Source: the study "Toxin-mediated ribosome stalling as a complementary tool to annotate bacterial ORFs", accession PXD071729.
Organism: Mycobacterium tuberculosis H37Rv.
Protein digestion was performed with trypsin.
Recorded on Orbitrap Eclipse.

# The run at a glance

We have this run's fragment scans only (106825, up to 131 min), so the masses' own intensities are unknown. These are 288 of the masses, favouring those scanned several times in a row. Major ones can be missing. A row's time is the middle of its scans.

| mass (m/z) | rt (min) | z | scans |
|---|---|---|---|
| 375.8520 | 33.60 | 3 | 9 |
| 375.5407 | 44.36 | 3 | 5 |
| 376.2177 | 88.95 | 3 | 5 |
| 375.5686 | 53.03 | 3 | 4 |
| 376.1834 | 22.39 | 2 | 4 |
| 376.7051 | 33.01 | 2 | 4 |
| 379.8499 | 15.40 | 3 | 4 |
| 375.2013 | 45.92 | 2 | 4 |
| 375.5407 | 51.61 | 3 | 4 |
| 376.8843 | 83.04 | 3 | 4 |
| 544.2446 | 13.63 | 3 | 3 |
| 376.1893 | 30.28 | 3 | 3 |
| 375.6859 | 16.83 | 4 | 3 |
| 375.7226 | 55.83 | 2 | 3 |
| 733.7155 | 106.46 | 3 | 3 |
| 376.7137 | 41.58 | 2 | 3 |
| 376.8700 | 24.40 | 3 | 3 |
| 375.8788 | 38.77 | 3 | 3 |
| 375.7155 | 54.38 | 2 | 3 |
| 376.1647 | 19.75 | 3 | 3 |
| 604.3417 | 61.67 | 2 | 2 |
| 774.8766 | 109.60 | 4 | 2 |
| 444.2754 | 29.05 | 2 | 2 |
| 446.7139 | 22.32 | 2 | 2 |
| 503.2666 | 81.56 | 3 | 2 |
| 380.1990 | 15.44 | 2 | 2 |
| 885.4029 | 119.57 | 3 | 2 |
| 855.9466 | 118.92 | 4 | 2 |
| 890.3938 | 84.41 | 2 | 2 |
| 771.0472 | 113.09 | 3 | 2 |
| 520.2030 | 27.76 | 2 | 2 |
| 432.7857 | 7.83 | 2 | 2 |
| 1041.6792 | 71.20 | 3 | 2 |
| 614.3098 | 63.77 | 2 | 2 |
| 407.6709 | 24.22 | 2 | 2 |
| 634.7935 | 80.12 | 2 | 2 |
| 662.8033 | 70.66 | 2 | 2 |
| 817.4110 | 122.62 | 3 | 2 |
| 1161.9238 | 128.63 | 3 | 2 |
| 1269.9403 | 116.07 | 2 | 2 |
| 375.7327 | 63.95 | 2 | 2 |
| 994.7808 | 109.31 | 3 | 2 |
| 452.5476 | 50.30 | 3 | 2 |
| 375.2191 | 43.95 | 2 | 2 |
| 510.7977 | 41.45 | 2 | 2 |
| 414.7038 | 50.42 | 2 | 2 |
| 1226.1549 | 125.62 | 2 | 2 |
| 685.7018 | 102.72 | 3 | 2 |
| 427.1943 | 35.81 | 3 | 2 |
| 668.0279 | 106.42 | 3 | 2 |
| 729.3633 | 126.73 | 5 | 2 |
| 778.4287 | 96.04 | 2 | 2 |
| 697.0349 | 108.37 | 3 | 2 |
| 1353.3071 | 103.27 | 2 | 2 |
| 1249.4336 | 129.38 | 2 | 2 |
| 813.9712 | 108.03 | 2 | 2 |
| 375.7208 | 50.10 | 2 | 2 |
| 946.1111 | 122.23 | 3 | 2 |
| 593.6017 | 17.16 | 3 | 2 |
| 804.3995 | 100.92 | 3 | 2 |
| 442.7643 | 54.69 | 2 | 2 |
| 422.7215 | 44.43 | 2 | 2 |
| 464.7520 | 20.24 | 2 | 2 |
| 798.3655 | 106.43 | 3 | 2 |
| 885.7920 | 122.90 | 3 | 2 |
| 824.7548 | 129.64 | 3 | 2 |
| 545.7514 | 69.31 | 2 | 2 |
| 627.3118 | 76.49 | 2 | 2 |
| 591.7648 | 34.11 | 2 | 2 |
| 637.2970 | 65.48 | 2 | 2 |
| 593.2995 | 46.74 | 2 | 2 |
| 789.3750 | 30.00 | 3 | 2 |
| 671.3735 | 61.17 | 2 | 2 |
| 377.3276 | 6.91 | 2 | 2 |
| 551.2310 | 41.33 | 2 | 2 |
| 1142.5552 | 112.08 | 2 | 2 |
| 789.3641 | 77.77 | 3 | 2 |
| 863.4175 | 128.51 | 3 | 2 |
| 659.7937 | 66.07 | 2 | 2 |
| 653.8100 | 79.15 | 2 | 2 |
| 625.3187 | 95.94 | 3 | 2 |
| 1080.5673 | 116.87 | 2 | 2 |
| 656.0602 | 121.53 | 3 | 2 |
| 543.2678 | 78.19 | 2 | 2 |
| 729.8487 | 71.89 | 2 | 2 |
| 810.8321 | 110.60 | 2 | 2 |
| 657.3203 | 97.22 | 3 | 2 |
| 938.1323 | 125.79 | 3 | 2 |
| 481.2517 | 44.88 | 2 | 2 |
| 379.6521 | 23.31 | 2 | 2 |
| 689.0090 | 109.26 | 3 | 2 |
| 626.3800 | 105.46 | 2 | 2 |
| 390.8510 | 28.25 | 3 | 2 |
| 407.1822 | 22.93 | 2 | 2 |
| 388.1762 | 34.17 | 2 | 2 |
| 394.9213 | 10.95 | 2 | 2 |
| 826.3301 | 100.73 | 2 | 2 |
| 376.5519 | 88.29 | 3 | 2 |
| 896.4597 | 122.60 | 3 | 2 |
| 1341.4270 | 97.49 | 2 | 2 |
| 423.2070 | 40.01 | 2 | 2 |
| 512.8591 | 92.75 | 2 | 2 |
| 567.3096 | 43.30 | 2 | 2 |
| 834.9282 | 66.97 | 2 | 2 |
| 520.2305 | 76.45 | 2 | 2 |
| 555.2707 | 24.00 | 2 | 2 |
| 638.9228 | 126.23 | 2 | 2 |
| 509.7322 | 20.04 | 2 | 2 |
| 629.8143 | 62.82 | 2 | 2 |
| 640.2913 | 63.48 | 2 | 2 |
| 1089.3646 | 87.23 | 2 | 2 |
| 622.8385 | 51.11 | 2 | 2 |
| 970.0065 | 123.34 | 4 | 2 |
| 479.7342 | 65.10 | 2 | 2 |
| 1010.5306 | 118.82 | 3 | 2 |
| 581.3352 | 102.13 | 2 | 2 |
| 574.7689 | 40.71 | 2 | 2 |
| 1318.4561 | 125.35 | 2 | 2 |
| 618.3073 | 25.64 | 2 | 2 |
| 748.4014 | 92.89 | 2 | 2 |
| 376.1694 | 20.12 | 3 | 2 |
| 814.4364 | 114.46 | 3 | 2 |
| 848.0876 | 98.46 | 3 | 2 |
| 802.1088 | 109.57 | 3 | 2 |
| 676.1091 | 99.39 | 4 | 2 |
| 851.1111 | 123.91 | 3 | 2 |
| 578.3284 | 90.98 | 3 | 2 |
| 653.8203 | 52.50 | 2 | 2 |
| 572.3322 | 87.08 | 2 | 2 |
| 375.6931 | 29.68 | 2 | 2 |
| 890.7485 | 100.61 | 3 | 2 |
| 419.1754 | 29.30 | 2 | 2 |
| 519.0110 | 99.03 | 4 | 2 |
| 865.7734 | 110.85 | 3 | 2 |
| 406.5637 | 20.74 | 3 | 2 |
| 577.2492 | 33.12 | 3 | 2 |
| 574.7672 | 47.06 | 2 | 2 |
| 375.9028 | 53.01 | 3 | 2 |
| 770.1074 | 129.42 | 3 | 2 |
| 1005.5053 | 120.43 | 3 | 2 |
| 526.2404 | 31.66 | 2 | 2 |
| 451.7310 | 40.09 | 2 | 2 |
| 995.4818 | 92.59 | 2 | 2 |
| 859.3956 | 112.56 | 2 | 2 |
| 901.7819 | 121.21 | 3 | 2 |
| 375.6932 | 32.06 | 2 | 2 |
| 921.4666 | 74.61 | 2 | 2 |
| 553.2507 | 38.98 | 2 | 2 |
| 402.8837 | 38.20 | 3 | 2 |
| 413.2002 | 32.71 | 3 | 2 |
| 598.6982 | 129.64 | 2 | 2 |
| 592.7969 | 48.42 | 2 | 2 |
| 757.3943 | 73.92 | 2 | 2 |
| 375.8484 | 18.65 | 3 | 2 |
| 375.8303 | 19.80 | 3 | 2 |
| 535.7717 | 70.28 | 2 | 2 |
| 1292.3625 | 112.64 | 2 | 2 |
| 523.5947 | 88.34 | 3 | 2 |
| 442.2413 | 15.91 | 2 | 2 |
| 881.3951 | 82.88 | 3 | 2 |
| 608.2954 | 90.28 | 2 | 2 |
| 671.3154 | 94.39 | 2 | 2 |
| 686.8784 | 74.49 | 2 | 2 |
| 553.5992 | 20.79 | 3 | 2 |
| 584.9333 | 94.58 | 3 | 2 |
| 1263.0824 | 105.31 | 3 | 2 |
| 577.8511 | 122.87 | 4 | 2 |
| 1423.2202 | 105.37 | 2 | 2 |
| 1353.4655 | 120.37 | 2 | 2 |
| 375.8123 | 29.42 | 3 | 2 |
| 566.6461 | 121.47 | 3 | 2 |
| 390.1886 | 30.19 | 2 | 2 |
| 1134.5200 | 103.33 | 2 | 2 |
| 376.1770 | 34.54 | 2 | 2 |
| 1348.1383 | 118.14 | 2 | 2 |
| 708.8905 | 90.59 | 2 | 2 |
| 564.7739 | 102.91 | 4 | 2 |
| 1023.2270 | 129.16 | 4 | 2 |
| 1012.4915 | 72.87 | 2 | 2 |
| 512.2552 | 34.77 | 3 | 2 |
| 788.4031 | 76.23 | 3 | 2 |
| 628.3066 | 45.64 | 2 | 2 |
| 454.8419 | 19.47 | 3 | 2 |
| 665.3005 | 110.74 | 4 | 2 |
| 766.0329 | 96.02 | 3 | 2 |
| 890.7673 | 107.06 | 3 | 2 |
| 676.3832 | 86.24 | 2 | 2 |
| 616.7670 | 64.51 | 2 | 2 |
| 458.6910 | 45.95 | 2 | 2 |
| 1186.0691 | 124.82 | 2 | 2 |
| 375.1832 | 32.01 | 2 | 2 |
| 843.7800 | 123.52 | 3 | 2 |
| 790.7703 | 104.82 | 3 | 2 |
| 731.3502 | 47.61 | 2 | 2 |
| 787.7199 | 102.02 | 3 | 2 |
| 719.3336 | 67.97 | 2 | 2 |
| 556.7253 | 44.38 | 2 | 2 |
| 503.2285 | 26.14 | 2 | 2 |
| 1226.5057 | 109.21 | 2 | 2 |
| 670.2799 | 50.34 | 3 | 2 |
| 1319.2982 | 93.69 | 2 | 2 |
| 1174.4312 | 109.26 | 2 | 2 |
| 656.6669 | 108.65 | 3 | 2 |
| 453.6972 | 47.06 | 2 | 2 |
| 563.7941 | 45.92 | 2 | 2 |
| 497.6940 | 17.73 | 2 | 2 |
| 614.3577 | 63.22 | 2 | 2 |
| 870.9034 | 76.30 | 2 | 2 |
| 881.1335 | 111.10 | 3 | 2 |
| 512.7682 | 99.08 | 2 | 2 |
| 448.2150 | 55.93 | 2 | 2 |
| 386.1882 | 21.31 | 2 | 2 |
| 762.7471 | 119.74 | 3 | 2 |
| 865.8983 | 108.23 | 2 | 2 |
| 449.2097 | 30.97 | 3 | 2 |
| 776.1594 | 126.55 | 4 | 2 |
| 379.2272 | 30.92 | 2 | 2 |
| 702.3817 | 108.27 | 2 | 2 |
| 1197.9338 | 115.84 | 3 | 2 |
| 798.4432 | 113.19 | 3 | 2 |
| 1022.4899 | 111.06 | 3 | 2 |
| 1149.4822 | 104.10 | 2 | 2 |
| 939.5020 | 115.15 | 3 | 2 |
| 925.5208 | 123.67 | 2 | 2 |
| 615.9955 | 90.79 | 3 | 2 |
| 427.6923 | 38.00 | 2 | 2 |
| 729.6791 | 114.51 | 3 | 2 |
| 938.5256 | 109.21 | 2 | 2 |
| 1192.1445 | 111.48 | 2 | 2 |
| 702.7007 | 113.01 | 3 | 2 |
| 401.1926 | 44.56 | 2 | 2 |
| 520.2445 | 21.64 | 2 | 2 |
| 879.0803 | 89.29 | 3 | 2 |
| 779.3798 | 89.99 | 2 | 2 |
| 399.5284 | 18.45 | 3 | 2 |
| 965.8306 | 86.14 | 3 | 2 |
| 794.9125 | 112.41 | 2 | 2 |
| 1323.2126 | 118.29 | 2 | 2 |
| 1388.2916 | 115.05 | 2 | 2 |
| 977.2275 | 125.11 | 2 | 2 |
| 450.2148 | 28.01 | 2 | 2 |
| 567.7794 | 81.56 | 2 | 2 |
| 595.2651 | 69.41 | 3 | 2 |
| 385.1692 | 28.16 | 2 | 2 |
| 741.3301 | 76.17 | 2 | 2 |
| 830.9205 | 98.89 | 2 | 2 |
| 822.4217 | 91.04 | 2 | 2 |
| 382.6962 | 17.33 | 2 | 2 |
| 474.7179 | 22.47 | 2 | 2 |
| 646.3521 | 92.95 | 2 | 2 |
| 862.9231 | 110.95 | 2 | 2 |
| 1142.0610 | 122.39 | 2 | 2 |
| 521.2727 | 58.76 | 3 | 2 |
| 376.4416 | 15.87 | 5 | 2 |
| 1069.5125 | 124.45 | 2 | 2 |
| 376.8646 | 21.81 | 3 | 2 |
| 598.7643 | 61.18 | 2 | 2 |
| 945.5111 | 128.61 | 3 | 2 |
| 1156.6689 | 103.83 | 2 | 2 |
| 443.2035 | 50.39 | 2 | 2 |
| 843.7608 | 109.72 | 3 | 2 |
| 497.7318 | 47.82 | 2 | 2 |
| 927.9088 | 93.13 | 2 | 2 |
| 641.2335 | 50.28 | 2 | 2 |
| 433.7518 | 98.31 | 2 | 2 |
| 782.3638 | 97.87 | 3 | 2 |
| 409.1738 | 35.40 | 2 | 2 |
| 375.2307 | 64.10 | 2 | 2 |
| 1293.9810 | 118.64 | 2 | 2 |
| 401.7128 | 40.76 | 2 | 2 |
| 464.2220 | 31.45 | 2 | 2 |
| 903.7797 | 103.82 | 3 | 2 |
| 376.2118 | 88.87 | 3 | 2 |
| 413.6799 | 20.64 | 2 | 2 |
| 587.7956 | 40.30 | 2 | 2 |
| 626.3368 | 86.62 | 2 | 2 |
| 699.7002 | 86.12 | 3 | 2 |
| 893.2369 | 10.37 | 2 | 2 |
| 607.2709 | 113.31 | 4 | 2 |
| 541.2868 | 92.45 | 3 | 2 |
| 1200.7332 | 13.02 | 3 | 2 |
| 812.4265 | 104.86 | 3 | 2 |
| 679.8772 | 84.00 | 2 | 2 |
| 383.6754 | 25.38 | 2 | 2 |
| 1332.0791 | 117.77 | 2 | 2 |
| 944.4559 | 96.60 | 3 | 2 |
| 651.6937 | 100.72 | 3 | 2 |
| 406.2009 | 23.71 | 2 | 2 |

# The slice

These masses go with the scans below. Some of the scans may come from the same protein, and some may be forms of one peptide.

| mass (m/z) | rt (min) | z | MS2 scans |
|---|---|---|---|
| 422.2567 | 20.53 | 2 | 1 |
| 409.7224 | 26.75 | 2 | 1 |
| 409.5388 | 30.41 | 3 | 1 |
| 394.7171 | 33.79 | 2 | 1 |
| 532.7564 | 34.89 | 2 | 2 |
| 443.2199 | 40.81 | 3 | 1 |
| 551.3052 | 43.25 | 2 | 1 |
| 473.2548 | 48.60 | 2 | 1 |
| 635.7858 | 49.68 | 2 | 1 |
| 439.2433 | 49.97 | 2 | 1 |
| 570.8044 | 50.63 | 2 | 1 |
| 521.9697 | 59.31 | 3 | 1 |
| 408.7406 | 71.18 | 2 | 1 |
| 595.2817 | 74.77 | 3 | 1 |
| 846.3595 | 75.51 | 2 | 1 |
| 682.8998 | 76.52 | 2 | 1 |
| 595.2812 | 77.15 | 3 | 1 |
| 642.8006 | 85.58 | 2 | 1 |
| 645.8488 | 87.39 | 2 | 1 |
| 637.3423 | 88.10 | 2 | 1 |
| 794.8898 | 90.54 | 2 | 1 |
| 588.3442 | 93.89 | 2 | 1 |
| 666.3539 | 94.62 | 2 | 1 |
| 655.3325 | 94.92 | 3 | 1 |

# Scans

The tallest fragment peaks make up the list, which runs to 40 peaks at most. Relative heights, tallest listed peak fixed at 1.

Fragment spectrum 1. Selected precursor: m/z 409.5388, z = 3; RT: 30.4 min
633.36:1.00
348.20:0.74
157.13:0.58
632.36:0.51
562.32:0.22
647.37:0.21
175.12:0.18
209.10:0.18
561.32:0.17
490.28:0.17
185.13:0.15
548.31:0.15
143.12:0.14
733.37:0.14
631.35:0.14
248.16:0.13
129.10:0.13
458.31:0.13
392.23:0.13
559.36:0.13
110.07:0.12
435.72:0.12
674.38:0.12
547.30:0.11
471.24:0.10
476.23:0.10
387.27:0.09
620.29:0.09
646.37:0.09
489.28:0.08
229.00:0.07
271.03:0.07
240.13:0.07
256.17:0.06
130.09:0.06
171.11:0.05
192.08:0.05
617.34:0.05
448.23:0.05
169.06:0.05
Peptide matches:
1. EGVAHIENETK (prob. 90%)
Annotated peaks: H immonium (110.07) | y1-H2O+ (129.10) | y1-NH3+ (130.09) | b2-H2O+ (169.06) | y2+ (248.16) | y7++ (435.72) | y8++ (471.24) | b5-H2O+ (476.23) | y5+ (620.29) | y6+ (733.37)
Probably mixed in: GSDTAVIR [z=2] - y1+ (175.12) | y3+ (387.27) | y4+ (458.31) | y5+ (559.36) | y6+ (674.38)

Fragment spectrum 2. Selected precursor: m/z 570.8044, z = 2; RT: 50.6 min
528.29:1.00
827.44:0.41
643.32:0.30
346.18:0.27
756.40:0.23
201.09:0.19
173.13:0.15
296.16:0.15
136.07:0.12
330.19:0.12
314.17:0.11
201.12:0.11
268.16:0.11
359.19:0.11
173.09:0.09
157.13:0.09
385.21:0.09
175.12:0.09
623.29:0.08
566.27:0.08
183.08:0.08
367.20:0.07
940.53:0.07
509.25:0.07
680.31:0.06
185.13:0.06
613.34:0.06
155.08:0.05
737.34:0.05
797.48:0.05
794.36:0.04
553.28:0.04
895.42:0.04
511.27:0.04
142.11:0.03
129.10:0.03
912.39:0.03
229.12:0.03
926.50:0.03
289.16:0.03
Peptide matches:
1. EAIAIDPQQR (prob. 99%)
Annotated peaks: internal AI-CO (157.13) | a2+ (173.09) | y1+ (175.12) | b2-H2O+ (183.08) | internal AI (185.13) | b2+ (201.09) | internal ID-CO (201.12) | internal ID (229.12) | b3-H2O+ (296.16) | b3+ (314.17) | b4-H2O+ (367.20) | b4+ (385.21) | y4-NH3+ (511.27) | y4+ (528.29) | y5+ (643.32) | y6+ (756.40) | y7+ (827.44) | y8+ (940.53)

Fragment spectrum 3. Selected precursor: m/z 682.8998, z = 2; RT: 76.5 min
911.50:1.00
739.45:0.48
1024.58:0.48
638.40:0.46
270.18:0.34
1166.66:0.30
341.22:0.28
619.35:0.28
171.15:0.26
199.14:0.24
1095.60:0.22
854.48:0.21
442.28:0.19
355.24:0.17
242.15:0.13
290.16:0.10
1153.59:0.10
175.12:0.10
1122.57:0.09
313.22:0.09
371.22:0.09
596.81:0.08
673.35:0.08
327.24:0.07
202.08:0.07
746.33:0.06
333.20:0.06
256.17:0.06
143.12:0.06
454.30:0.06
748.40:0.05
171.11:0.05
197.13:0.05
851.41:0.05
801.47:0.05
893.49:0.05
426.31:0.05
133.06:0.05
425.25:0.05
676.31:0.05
Peptide matches:
1. VVAALGDTPVPVAR (prob. 99%)
Annotated peaks: internal VA-CO (143.12) | internal VA (171.11) | a2+ (171.15) | y1+ (175.12) | internal PV (197.13) | b2+ (199.14) | internal VAA (242.15) | internal AAL (256.17) | b3+ (270.18) | a4+ (313.22) | b4+ (341.22) | internal VAAL (355.24) | y4-NH3+ (425.25) | a5+ (426.31) | y4+ (442.28) | b5+ (454.30) | y6+ (638.40) | y7+ (739.45) | y8+ (854.48) | y9-H2O+ (893.49) | y9+ (911.50) | y10+ (1024.58) | y12+ (1166.66)

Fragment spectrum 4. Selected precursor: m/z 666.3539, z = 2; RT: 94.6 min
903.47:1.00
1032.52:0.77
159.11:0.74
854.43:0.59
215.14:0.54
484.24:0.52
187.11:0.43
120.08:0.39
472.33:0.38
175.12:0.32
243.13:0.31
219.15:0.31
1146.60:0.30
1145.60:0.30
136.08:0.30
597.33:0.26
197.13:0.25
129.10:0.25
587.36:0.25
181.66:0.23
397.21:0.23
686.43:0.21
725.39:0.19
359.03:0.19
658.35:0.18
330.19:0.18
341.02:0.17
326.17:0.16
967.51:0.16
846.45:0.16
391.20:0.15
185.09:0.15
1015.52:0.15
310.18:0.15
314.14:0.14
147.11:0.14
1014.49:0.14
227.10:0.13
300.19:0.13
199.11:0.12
Peptide matches:
1. SVIEGC[+57.0215]VDALIR (prob. 99%)
Annotated peaks: a2+ (159.11) | y1+ (175.12) | b2+ (187.11) | b3+ (300.19) | y4+ (472.33) | y5+ (587.36) | y7+ (846.45) | y8+ (903.47) | y9+ (1032.52) | y10+ (1145.60) | y10+ M+1 (1146.60)
Probably mixed in: ELTTEIDNNIEQISSYK [z=3] - y1+ (147.11) | b2+ (243.13) | y2+ (310.18) | y3+ (397.21) | y4+ (484.24) | y5+ (597.33) | y6+ (725.39) | y7+ (854.43) | y8+ (967.51)

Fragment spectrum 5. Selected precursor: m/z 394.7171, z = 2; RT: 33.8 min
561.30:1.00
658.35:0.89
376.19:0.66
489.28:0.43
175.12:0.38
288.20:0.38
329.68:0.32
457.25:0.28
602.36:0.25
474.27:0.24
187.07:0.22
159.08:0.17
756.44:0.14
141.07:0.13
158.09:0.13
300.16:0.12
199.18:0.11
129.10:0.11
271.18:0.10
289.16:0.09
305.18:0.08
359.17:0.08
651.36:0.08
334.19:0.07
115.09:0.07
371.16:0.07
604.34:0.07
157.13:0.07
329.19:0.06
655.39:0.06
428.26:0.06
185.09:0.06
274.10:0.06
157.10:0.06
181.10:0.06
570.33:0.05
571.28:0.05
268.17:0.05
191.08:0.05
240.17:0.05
Peptide matches:
1. GELISGGR (prob. 99%)
Annotated peaks: y1-NH3+ (158.09) | a2+ (159.08) | y1+ (175.12) | b2+ (187.07) | y3+ (289.16) | b3+ (300.16) | y4-NH3+ (359.17) | y4+ (376.19) | y5+ (489.28) | y6+ (602.36)

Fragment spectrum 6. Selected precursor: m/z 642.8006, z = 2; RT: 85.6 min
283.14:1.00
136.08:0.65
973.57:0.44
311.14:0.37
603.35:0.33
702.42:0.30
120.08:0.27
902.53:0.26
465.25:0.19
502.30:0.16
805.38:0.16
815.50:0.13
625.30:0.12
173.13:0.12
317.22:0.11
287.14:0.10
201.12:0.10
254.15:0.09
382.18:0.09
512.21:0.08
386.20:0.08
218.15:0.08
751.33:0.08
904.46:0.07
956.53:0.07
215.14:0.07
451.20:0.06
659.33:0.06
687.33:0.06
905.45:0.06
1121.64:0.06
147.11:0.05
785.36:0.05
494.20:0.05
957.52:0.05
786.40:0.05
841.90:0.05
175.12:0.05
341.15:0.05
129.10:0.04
Peptide matches: no peptide assigned
Part of the spectrum fits: YFASLVTGQVAK [z=2] - y1+ (147.11) | y2+ (218.15) | b2+ (311.14) | y3+ (317.22) | b3+ (382.18) | y5+ (502.30) | y6+ (603.35) | y7+ (702.42) | y8+ (815.50) | y9+ (902.53) | y10+ (973.57)

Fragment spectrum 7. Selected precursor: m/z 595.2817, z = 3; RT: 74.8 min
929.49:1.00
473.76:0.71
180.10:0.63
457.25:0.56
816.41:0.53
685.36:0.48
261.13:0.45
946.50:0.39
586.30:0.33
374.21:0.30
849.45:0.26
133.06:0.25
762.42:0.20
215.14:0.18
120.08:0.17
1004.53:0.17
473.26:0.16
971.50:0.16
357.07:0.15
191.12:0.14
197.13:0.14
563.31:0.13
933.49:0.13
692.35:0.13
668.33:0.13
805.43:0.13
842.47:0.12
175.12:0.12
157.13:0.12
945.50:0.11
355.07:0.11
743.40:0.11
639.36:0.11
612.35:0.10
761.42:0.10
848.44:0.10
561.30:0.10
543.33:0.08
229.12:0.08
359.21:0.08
Peptide matches:
1. IDNTILDTDDPC[+57.0215]HVR (prob. 60%)
Annotated peaks: y1+ (175.12) | b2+ (229.12) | y5+ (668.33)
Probably mixed in: LM[+15.9949]LMVEPGAGR [z=2] - b2+ (261.13) | b3+ (374.21) | y5+ (457.25) | y6+ (586.30) | y7+ (685.36) | y8+ (816.41) | y9+ (929.49)

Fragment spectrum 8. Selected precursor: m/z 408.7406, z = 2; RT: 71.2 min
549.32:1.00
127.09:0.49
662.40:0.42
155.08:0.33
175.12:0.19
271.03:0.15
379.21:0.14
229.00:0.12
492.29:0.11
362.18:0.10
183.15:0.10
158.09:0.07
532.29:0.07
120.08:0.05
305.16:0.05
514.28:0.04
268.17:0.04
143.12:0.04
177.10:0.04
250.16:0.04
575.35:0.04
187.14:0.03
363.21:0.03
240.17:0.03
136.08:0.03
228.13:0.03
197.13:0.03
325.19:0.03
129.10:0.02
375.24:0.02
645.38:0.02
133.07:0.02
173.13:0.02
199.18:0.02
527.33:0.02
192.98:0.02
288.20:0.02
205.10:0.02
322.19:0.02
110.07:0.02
Peptide matches:
1. GPLGLGFR (prob. 50%)
2. GPIGLGFR (prob. 50%)
Annotated peaks, taking the likeliest candidate: F immonium (120.08) | a2+ (127.09) | b2+ (155.08) | y1-NH3+ (158.09) | y1+ (175.12) | internal GF-CO (177.10) | internal GF (205.10) | internal GLG (228.13) | a3+ (240.17) | b3-H2O+ (250.16) | b3+ (268.17) | y2-NH3+ (305.16) | y2+ (322.19) | b4+ (325.19) | y3-NH3+ (362.18) | y3+ (379.21) | y4+ (492.29) | y5-NH3+ (532.29) | y5+ (549.32) | y6-NH3+ (645.38) | y6+ (662.40)

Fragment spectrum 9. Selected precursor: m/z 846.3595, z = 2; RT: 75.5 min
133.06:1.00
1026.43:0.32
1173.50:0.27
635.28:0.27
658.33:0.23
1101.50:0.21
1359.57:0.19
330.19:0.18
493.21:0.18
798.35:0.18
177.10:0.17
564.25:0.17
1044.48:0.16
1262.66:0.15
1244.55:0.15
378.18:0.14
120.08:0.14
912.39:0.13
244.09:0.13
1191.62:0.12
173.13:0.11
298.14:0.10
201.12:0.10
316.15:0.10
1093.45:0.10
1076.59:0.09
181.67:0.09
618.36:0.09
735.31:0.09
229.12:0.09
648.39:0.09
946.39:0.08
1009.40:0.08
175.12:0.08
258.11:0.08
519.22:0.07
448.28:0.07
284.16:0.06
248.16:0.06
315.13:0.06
Peptide matches:
1. GFQDAFNNYAADC[+57.0215]AK (prob. 99%)
Annotated peaks: F immonium (120.08) | a2+ (177.10) | y2-NH3+ (201.12) | internal QD (244.09) | internal AAD (258.11) | internal QDA (315.13) | y3+ (378.18) | y4+ (493.21) | b5+ (519.22) | y5+ (564.25) | y6+ (635.28) | y13-H2O++ (735.31) | y7+ (798.35) | y8+ (912.39) | y9-NH3+ (1009.40) | y9+ (1026.43) | y10+ (1173.50) | y11+ (1244.55) | y12+ (1359.57)

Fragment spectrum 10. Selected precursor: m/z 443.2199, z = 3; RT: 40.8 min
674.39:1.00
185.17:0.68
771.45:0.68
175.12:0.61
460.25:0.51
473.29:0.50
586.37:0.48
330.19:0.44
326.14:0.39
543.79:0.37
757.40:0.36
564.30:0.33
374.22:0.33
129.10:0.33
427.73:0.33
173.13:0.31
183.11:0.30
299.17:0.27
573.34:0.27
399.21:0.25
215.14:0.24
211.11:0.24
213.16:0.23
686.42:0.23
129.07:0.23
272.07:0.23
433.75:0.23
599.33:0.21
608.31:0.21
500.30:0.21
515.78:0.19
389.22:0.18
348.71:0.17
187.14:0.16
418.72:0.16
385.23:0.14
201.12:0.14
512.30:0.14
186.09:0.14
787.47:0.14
Peptide matches:
1. EC[+57.0215]LAPGTSISHR (prob. 99%)
Annotated peaks: y1+ (175.12) | b2-H2O+ (272.07) | y3+ (399.21) | y8-H2O++ (418.72) | y8++ (427.73) | y4+ (512.30) | y5+ (599.33) | y7+ (757.40)
Probably mixed in: VLTIANQK [z=2] - b2+ (213.16) | y3+ (389.22) | y4+ (460.25) | y5+ (573.34) | y6+ (674.39) | y7+ (787.47)

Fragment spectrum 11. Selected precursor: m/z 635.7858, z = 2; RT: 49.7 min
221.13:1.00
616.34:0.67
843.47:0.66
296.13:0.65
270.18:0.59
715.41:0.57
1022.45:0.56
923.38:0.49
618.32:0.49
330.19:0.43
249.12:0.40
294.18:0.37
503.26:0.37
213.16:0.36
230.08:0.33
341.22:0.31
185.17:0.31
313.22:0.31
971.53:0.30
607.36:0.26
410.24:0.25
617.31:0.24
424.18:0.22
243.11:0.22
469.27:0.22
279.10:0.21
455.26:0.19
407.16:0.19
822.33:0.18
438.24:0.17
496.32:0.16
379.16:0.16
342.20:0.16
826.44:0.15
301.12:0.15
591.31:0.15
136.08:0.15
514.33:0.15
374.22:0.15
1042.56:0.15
Peptide matches:
1. TFVTDQDDMAK (prob. 90%)
Annotated peaks: a2+ (221.13) | b2+ (249.12) | y7+ (822.33) | y8+ (923.38) | y9+ (1022.45)

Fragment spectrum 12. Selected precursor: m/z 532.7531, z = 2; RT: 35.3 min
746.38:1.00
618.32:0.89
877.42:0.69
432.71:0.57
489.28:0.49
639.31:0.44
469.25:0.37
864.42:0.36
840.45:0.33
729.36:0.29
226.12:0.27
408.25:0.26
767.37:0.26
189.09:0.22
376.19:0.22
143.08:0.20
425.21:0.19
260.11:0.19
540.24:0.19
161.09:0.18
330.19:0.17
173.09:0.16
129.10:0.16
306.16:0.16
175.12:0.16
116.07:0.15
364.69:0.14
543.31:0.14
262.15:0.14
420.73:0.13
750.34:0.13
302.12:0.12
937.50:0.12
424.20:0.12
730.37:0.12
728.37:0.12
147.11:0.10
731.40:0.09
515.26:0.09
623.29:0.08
Peptide matches:
1. AEPQVDYSR (prob. 99%)
Annotated peaks: a2+ (173.09) | y1+ (175.12) | y2+ (262.15) | y7-NH3++ (424.20) | y3+ (425.21) | y7++ (432.71) | y4+ (540.24) | y5+ (639.31) | y6-NH3+ (750.34) | y6+ (767.37) | y7+ (864.42)
Probably mixed in: STMQELNSR [z=2] - b2+ (189.09) | y3+ (376.19) | y4+ (489.28) | y5+ (618.32) | y6+ (746.38) | y7+ (877.42)

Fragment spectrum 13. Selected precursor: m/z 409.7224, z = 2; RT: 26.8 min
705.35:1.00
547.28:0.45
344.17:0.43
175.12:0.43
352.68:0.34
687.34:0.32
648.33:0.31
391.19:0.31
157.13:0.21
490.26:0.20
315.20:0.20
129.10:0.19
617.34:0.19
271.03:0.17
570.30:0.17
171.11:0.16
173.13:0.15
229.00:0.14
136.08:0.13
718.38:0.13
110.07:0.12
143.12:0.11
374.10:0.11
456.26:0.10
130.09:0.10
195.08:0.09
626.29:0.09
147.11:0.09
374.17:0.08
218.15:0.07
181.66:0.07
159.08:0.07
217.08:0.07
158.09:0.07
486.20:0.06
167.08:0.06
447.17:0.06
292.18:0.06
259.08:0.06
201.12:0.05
Peptide matches:
1. IGTGVSER (prob. 99%)
Annotated peaks: a2+ (143.12) | y1-NH3+ (158.09) | internal GT (159.08) | b2+ (171.11) | y1+ (175.12) | internal SE (217.08) | y7-H2O++ (344.17) | y3-NH3+ (374.17) | y3+ (391.19) | y4+ (490.26) | y5+ (547.28) | y6+ (648.33) | y7-H2O+ (687.34) | y7+ (705.35)

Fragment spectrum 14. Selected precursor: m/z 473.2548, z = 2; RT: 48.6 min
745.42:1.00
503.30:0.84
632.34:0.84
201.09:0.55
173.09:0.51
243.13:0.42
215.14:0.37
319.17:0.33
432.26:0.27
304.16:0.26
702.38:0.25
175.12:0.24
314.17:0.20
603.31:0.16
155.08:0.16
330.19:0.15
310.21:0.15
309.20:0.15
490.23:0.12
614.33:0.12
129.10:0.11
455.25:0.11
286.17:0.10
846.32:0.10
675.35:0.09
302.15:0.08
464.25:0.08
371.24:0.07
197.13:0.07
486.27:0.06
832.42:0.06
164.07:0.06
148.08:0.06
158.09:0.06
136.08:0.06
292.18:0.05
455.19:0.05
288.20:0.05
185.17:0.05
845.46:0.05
Peptide matches:
1. AELEALGSR (prob. 99%)
Annotated peaks: y1-NH3+ (158.09) | a2+ (173.09) | y1+ (175.12) | b2+ (201.09) | internal EL-CO (215.14) | internal EL (243.13) | y3-NH3+ (302.15) | b3+ (314.17) | y3+ (319.17) | y4+ (432.26) | p-H2O++ (464.25) | y5-NH3+ (486.27) | y5+ (503.30) | y6-H2O+ (614.33) | y6+ (632.34) | y7+ (745.42)

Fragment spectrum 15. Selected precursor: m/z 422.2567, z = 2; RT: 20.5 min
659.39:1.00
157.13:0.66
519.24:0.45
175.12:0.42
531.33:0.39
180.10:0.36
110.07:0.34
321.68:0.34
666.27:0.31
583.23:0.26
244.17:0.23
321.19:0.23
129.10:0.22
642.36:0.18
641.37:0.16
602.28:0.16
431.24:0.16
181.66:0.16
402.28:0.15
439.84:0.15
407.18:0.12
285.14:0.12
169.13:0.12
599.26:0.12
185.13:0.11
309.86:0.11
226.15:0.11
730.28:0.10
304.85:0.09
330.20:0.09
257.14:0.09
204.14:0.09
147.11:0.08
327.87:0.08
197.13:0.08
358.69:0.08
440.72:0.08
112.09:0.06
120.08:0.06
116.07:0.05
Peptide matches:
1. AIQEVKR (prob. 90%)
Annotated peaks: R-NH3 immonium (112.09) | a2+ (157.13) | y1+ (175.12) | b2+ (185.13) | y5-H2O++ (321.19) | y5-NH3++ (321.68) | y5++ (330.20) | y3+ (402.28) | y4+ (531.33) | y5-H2O+ (641.37) | y5-NH3+ (642.36) | y5+ (659.39)

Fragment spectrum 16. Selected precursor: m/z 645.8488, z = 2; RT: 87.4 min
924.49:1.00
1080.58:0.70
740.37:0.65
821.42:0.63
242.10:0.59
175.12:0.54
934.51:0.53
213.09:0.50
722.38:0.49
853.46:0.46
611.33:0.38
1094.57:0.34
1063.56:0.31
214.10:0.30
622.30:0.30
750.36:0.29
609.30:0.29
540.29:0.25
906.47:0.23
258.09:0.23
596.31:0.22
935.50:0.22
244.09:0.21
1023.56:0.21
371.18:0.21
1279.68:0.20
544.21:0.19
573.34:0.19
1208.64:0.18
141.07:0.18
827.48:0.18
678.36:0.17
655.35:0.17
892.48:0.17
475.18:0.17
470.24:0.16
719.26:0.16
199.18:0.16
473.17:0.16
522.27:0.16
Peptide matches:
1. VPC[+57.0215]IVISPYSR (prob. 50%)
2. VPC[+57.0215]LVISPYSR (prob. 50%)
Annotated peaks, taking the likeliest candidate: y1+ (175.12) | b4+ (470.24) | y4+ (522.27) | y10++ (596.31) | y5+ (609.30) | y6+ (722.38) | y9+ (1094.57)
Probably mixed in: ANPDMEAQGVAIEAHLDR [z=3] - y4+ (540.29) | y5+ (611.33) | y6+ (740.37) | y7+ (853.46) | y8+ (924.49) | y9+ (1023.56) | y10+ (1080.58) | y11+ (1208.64) | y12+ (1279.68)

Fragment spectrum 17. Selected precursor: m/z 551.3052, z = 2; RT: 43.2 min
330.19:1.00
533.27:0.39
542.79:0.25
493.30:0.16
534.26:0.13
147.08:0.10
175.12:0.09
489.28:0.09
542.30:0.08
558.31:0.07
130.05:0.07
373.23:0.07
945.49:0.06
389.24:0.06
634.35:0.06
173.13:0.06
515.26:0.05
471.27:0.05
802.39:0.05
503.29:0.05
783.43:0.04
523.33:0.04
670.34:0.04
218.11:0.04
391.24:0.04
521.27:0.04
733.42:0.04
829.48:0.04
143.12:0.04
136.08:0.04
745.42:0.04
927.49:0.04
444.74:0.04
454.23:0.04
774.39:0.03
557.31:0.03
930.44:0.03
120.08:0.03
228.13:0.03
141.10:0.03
Compared with scan 14, this peptide measures about 156.10 Da heavier. Recurring here: scan 14's y1+, y5+ and y7+.
Peptide matches:
1. RAELEALGSR (prob. 99%)
Annotated peaks: y1+ (175.12) | y5+ (503.29) | p-H2O++ (542.30) | p-NH3++ (542.79) | y7+ (745.42) | b7+ (783.43) | b9+ (927.49) | y9+ (945.49)

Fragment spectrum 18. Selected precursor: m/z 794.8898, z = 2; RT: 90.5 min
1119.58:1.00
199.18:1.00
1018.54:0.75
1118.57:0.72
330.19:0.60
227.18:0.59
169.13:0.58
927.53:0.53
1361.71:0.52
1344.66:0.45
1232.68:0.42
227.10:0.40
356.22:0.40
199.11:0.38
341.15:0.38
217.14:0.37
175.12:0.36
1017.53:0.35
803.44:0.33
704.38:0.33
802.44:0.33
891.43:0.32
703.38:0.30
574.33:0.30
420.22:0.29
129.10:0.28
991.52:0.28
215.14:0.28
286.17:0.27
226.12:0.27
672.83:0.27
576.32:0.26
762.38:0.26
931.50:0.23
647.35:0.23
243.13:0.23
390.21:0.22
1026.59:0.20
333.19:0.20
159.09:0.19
Peptide matches:
1. IMPENLEDAGVSWK (prob. 99%)
Annotated peaks: y1-H2O+ (129.10) | W immonium (159.09) | a2+ (217.14) | y2+ (333.19) | internal PEN (341.15) | y3+ (420.22) | y5+ (576.32) | y6+ (647.35) | y12++ (672.83) | y7+ (762.38) | y8+ (891.43) | y10+ (1118.57) | y12+ (1344.66)
Probably mixed in: IIELTSQVEALQSR [z=2] - y1+ (175.12) | b2+ (227.18) | b3+ (356.22) | y3+ (390.21) | y5+ (574.33) | y6+ (703.38) | y7+ (802.44) | y9+ (1017.53)

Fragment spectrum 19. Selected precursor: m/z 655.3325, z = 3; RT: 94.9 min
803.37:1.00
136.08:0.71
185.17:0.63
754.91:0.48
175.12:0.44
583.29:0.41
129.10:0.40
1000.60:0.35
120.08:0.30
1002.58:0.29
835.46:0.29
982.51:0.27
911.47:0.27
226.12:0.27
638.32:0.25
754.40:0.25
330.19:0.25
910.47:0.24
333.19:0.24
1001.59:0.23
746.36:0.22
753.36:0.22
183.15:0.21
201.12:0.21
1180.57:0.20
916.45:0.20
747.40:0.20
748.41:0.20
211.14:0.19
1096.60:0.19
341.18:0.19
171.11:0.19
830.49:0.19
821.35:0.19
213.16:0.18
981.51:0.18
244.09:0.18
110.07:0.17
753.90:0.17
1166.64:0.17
Peptide matches:
1. AALGDDKLTYLGYSYGTR (prob. 90%)
Annotated peaks: Y immonium (136.08) | y1+ (175.12) | y3+ (333.19) | y5+ (583.29) | y11-H2O++ (638.32) | y6+ (746.36) | y7+ (803.37) | y16++ (911.47) | y8+ (916.45) | y10+ (1180.57)

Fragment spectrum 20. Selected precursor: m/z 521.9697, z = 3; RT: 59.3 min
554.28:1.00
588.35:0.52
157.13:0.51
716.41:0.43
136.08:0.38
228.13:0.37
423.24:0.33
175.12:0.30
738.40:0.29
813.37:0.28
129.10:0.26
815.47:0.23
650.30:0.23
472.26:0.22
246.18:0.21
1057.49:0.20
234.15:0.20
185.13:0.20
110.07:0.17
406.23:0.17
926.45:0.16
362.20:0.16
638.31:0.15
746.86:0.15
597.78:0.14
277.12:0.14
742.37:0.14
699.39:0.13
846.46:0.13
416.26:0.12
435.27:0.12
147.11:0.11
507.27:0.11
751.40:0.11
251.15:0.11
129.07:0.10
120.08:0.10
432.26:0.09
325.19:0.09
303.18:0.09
Peptide matches:
1. AIQEVKRALMFTR at M+1 (prob. 55%)
Annotated peaks: F immonium (120.08) | a2+ (157.13) | y1+ (175.12) | b2+ (185.13) | y3+ (423.24) | y4+ (554.28) | y6+ (738.40)

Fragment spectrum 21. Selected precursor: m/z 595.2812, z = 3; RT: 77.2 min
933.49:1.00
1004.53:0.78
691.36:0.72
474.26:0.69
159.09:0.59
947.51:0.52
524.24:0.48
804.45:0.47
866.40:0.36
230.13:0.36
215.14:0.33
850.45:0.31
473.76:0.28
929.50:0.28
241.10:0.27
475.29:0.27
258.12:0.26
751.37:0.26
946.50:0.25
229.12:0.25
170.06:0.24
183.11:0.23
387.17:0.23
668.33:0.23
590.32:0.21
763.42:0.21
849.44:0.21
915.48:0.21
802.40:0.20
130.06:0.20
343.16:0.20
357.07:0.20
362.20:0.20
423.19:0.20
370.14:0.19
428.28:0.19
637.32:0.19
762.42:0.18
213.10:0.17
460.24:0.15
Peptide matches:
1. IDNTILDTDDPC[+57.0215]HVR (prob. 60%)
Annotated peaks: b2+ (229.12) | b3+ (343.16) | y5+ (668.33)
Probably mixed in: WAEITDLSGAK [z=2] - b2+ (258.12) | y4+ (362.20) | b3+ (387.17) | y5+ (475.29) | y6+ (590.32) | y7+ (691.36) | y8+ (804.45) | y9+ (933.49) | y10+ (1004.53)

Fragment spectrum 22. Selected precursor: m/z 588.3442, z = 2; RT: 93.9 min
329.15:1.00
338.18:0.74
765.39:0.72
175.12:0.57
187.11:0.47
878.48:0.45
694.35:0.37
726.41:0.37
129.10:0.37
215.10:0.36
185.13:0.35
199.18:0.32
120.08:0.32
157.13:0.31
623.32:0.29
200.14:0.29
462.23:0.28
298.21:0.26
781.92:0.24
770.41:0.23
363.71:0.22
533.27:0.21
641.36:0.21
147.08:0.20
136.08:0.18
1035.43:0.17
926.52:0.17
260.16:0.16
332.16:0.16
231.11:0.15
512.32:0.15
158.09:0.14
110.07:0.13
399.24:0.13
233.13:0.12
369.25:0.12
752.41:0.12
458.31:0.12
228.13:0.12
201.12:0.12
Peptide matches:
1. LAIIAAGIDYR (prob. 99%)
Annotated peaks: Y immonium (136.08) | a2+ (157.13) | y1-NH3+ (158.09) | y1+ (175.12) | b2+ (185.13) | b3+ (298.21) | y2+ (338.18) | internal AIIA (369.25) | y5+ (623.32) | y6+ (694.35) | y7+ (765.39) | y8+ (878.48)

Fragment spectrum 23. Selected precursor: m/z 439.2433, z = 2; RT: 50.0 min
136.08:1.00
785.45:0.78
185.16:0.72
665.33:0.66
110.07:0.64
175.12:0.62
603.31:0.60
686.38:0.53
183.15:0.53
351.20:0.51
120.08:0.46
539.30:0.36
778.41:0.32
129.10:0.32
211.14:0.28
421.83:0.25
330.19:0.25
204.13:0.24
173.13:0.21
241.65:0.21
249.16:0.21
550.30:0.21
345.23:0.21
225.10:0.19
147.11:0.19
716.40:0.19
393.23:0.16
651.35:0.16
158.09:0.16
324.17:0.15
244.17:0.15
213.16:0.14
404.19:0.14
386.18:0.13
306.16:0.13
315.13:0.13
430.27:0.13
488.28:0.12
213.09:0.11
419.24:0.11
Peptide matches:
1. VLDAQFGK (prob. 99%)
Annotated peaks: F immonium (120.08) | y1-H2O+ (129.10) | y1+ (147.11) | a2+ (185.16) | y2+ (204.13) | b2+ (213.16) | internal DAQ (315.13) | y6-H2O++ (324.17) | y3+ (351.20) | internal AQFG (404.19) | y5+ (550.30) | y6+ (665.33) | y7+ (778.41)

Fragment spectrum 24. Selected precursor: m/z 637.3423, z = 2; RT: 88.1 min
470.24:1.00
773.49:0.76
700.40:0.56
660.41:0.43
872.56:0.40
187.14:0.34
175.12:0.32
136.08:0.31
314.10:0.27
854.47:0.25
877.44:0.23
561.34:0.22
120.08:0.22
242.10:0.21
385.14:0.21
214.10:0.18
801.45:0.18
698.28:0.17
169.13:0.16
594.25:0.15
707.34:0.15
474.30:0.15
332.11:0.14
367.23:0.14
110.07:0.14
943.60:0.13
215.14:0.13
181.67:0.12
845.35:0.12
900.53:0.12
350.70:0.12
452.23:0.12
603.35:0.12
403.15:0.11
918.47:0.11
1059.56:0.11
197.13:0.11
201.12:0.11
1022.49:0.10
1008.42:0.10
Peptide matches:
1. VTPVAVIGMAC[+57.0215]R (prob. 90%)
Annotated peaks: y1+ (175.12) | b2+ (201.12) | y5+ (594.25) | y6+ (707.34) | y8+ (877.44)
Probably mixed in: DDTAVLVTLTAR [z=2] - b3+ (332.11) | b4+ (403.15) | y5+ (561.34) | y6+ (660.41) | y7+ (773.49) | y8+ (872.56) | y9+ (943.60)

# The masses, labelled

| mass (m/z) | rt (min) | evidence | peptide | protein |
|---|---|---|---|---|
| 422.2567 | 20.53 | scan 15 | AIQEVKR | sdhB |
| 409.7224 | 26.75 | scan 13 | IGTGVSER | pks2 |
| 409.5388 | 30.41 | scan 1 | EGVAHIENETK | hip1 |
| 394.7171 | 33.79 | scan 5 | GELISGGR | fadE36 |
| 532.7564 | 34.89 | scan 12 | AEPQVDYSR | hip1 |
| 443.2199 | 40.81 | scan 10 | EC[+57.0215]LAPGTSISHR | csm5 |
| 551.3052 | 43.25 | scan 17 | RAELEALGSR | fadE36 |
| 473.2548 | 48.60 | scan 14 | AELEALGSR | fadE36 |
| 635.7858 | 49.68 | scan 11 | TFVTDQDDMAK | csm5 |
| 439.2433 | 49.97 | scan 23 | VLDAQFGK | csm5 |
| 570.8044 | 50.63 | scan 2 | EAIAIDPQQR | pks2 |
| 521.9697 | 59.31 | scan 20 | AIQEVKRALMFTR at M+1 (uncertain) | sdhB, if the peptide is right |
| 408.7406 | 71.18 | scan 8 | GPLGLGFR (I or L uncertain) | plcB (or a close relative) |
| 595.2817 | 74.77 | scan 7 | IDNTILDTDDPC[+57.0215]HVR (uncertain) | fadE36, if the peptide is right |
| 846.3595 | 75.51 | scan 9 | GFQDAFNNYAADC[+57.0215]AK | hip1 |
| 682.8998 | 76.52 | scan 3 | VVAALGDTPVPVAR | fadE36 |
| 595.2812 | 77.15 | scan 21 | IDNTILDTDDPC[+57.0215]HVR (uncertain) | fadE36, if the peptide is right |
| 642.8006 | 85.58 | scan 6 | unassigned | - |
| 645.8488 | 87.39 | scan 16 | VPC[+57.0215]IVISPYSR (I or L uncertain) | plcB (or a close relative) |
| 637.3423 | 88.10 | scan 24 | VTPVAVIGMAC[+57.0215]R | pks2 |
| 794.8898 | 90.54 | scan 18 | IMPENLEDAGVSWK | plcB (or a close relative) |
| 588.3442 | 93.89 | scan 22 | LAIIAAGIDYR | fadE36 |
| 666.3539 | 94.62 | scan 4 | SVIEGC[+57.0215]VDALIR | fadE36 |
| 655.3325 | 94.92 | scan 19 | AALGDDKLTYLGYSYGTR | hip1 |

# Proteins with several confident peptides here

- Scans 1, 9, 12 and 19: 4 peptides of Serine protease Hip1 (hip1, P9WHR3). These scans cover residues 164-183, 215-232 and 270-284 of its 520 residues.
- Scans 2, 13 and 24: 3 peptides of Phthioceranic/hydroxyphthioceranic acid synthase (pks2, P9WQE9). These scans cover residues 24-35, 106-115 and 1189-1196 of its 2126 residues.
- Scans 3, 4, 5, 14, 17 and 22: 6 peptides of Possible acyl-CoA dehydrogenase FadE36 (fadE36, O69727). These scans cover residues 32-39, 76-89, 118-139 and 304-314 of its 351 residues. Scans 7 and 21 may belong here too.
- Scans 8, 16 and 18: 3 peptides of Phospholipase C B (plcB, P9WIB3). These scans cover residues 233-246 and 392-410 of its 521 residues. Each could also come from a close relative.
- Scans 10, 11 and 23: 3 peptides of CRISPR system Cms protein Csm5 (csm5, P9WJF5). These scans cover residues 240-251 and 316-334 of its 375 residues.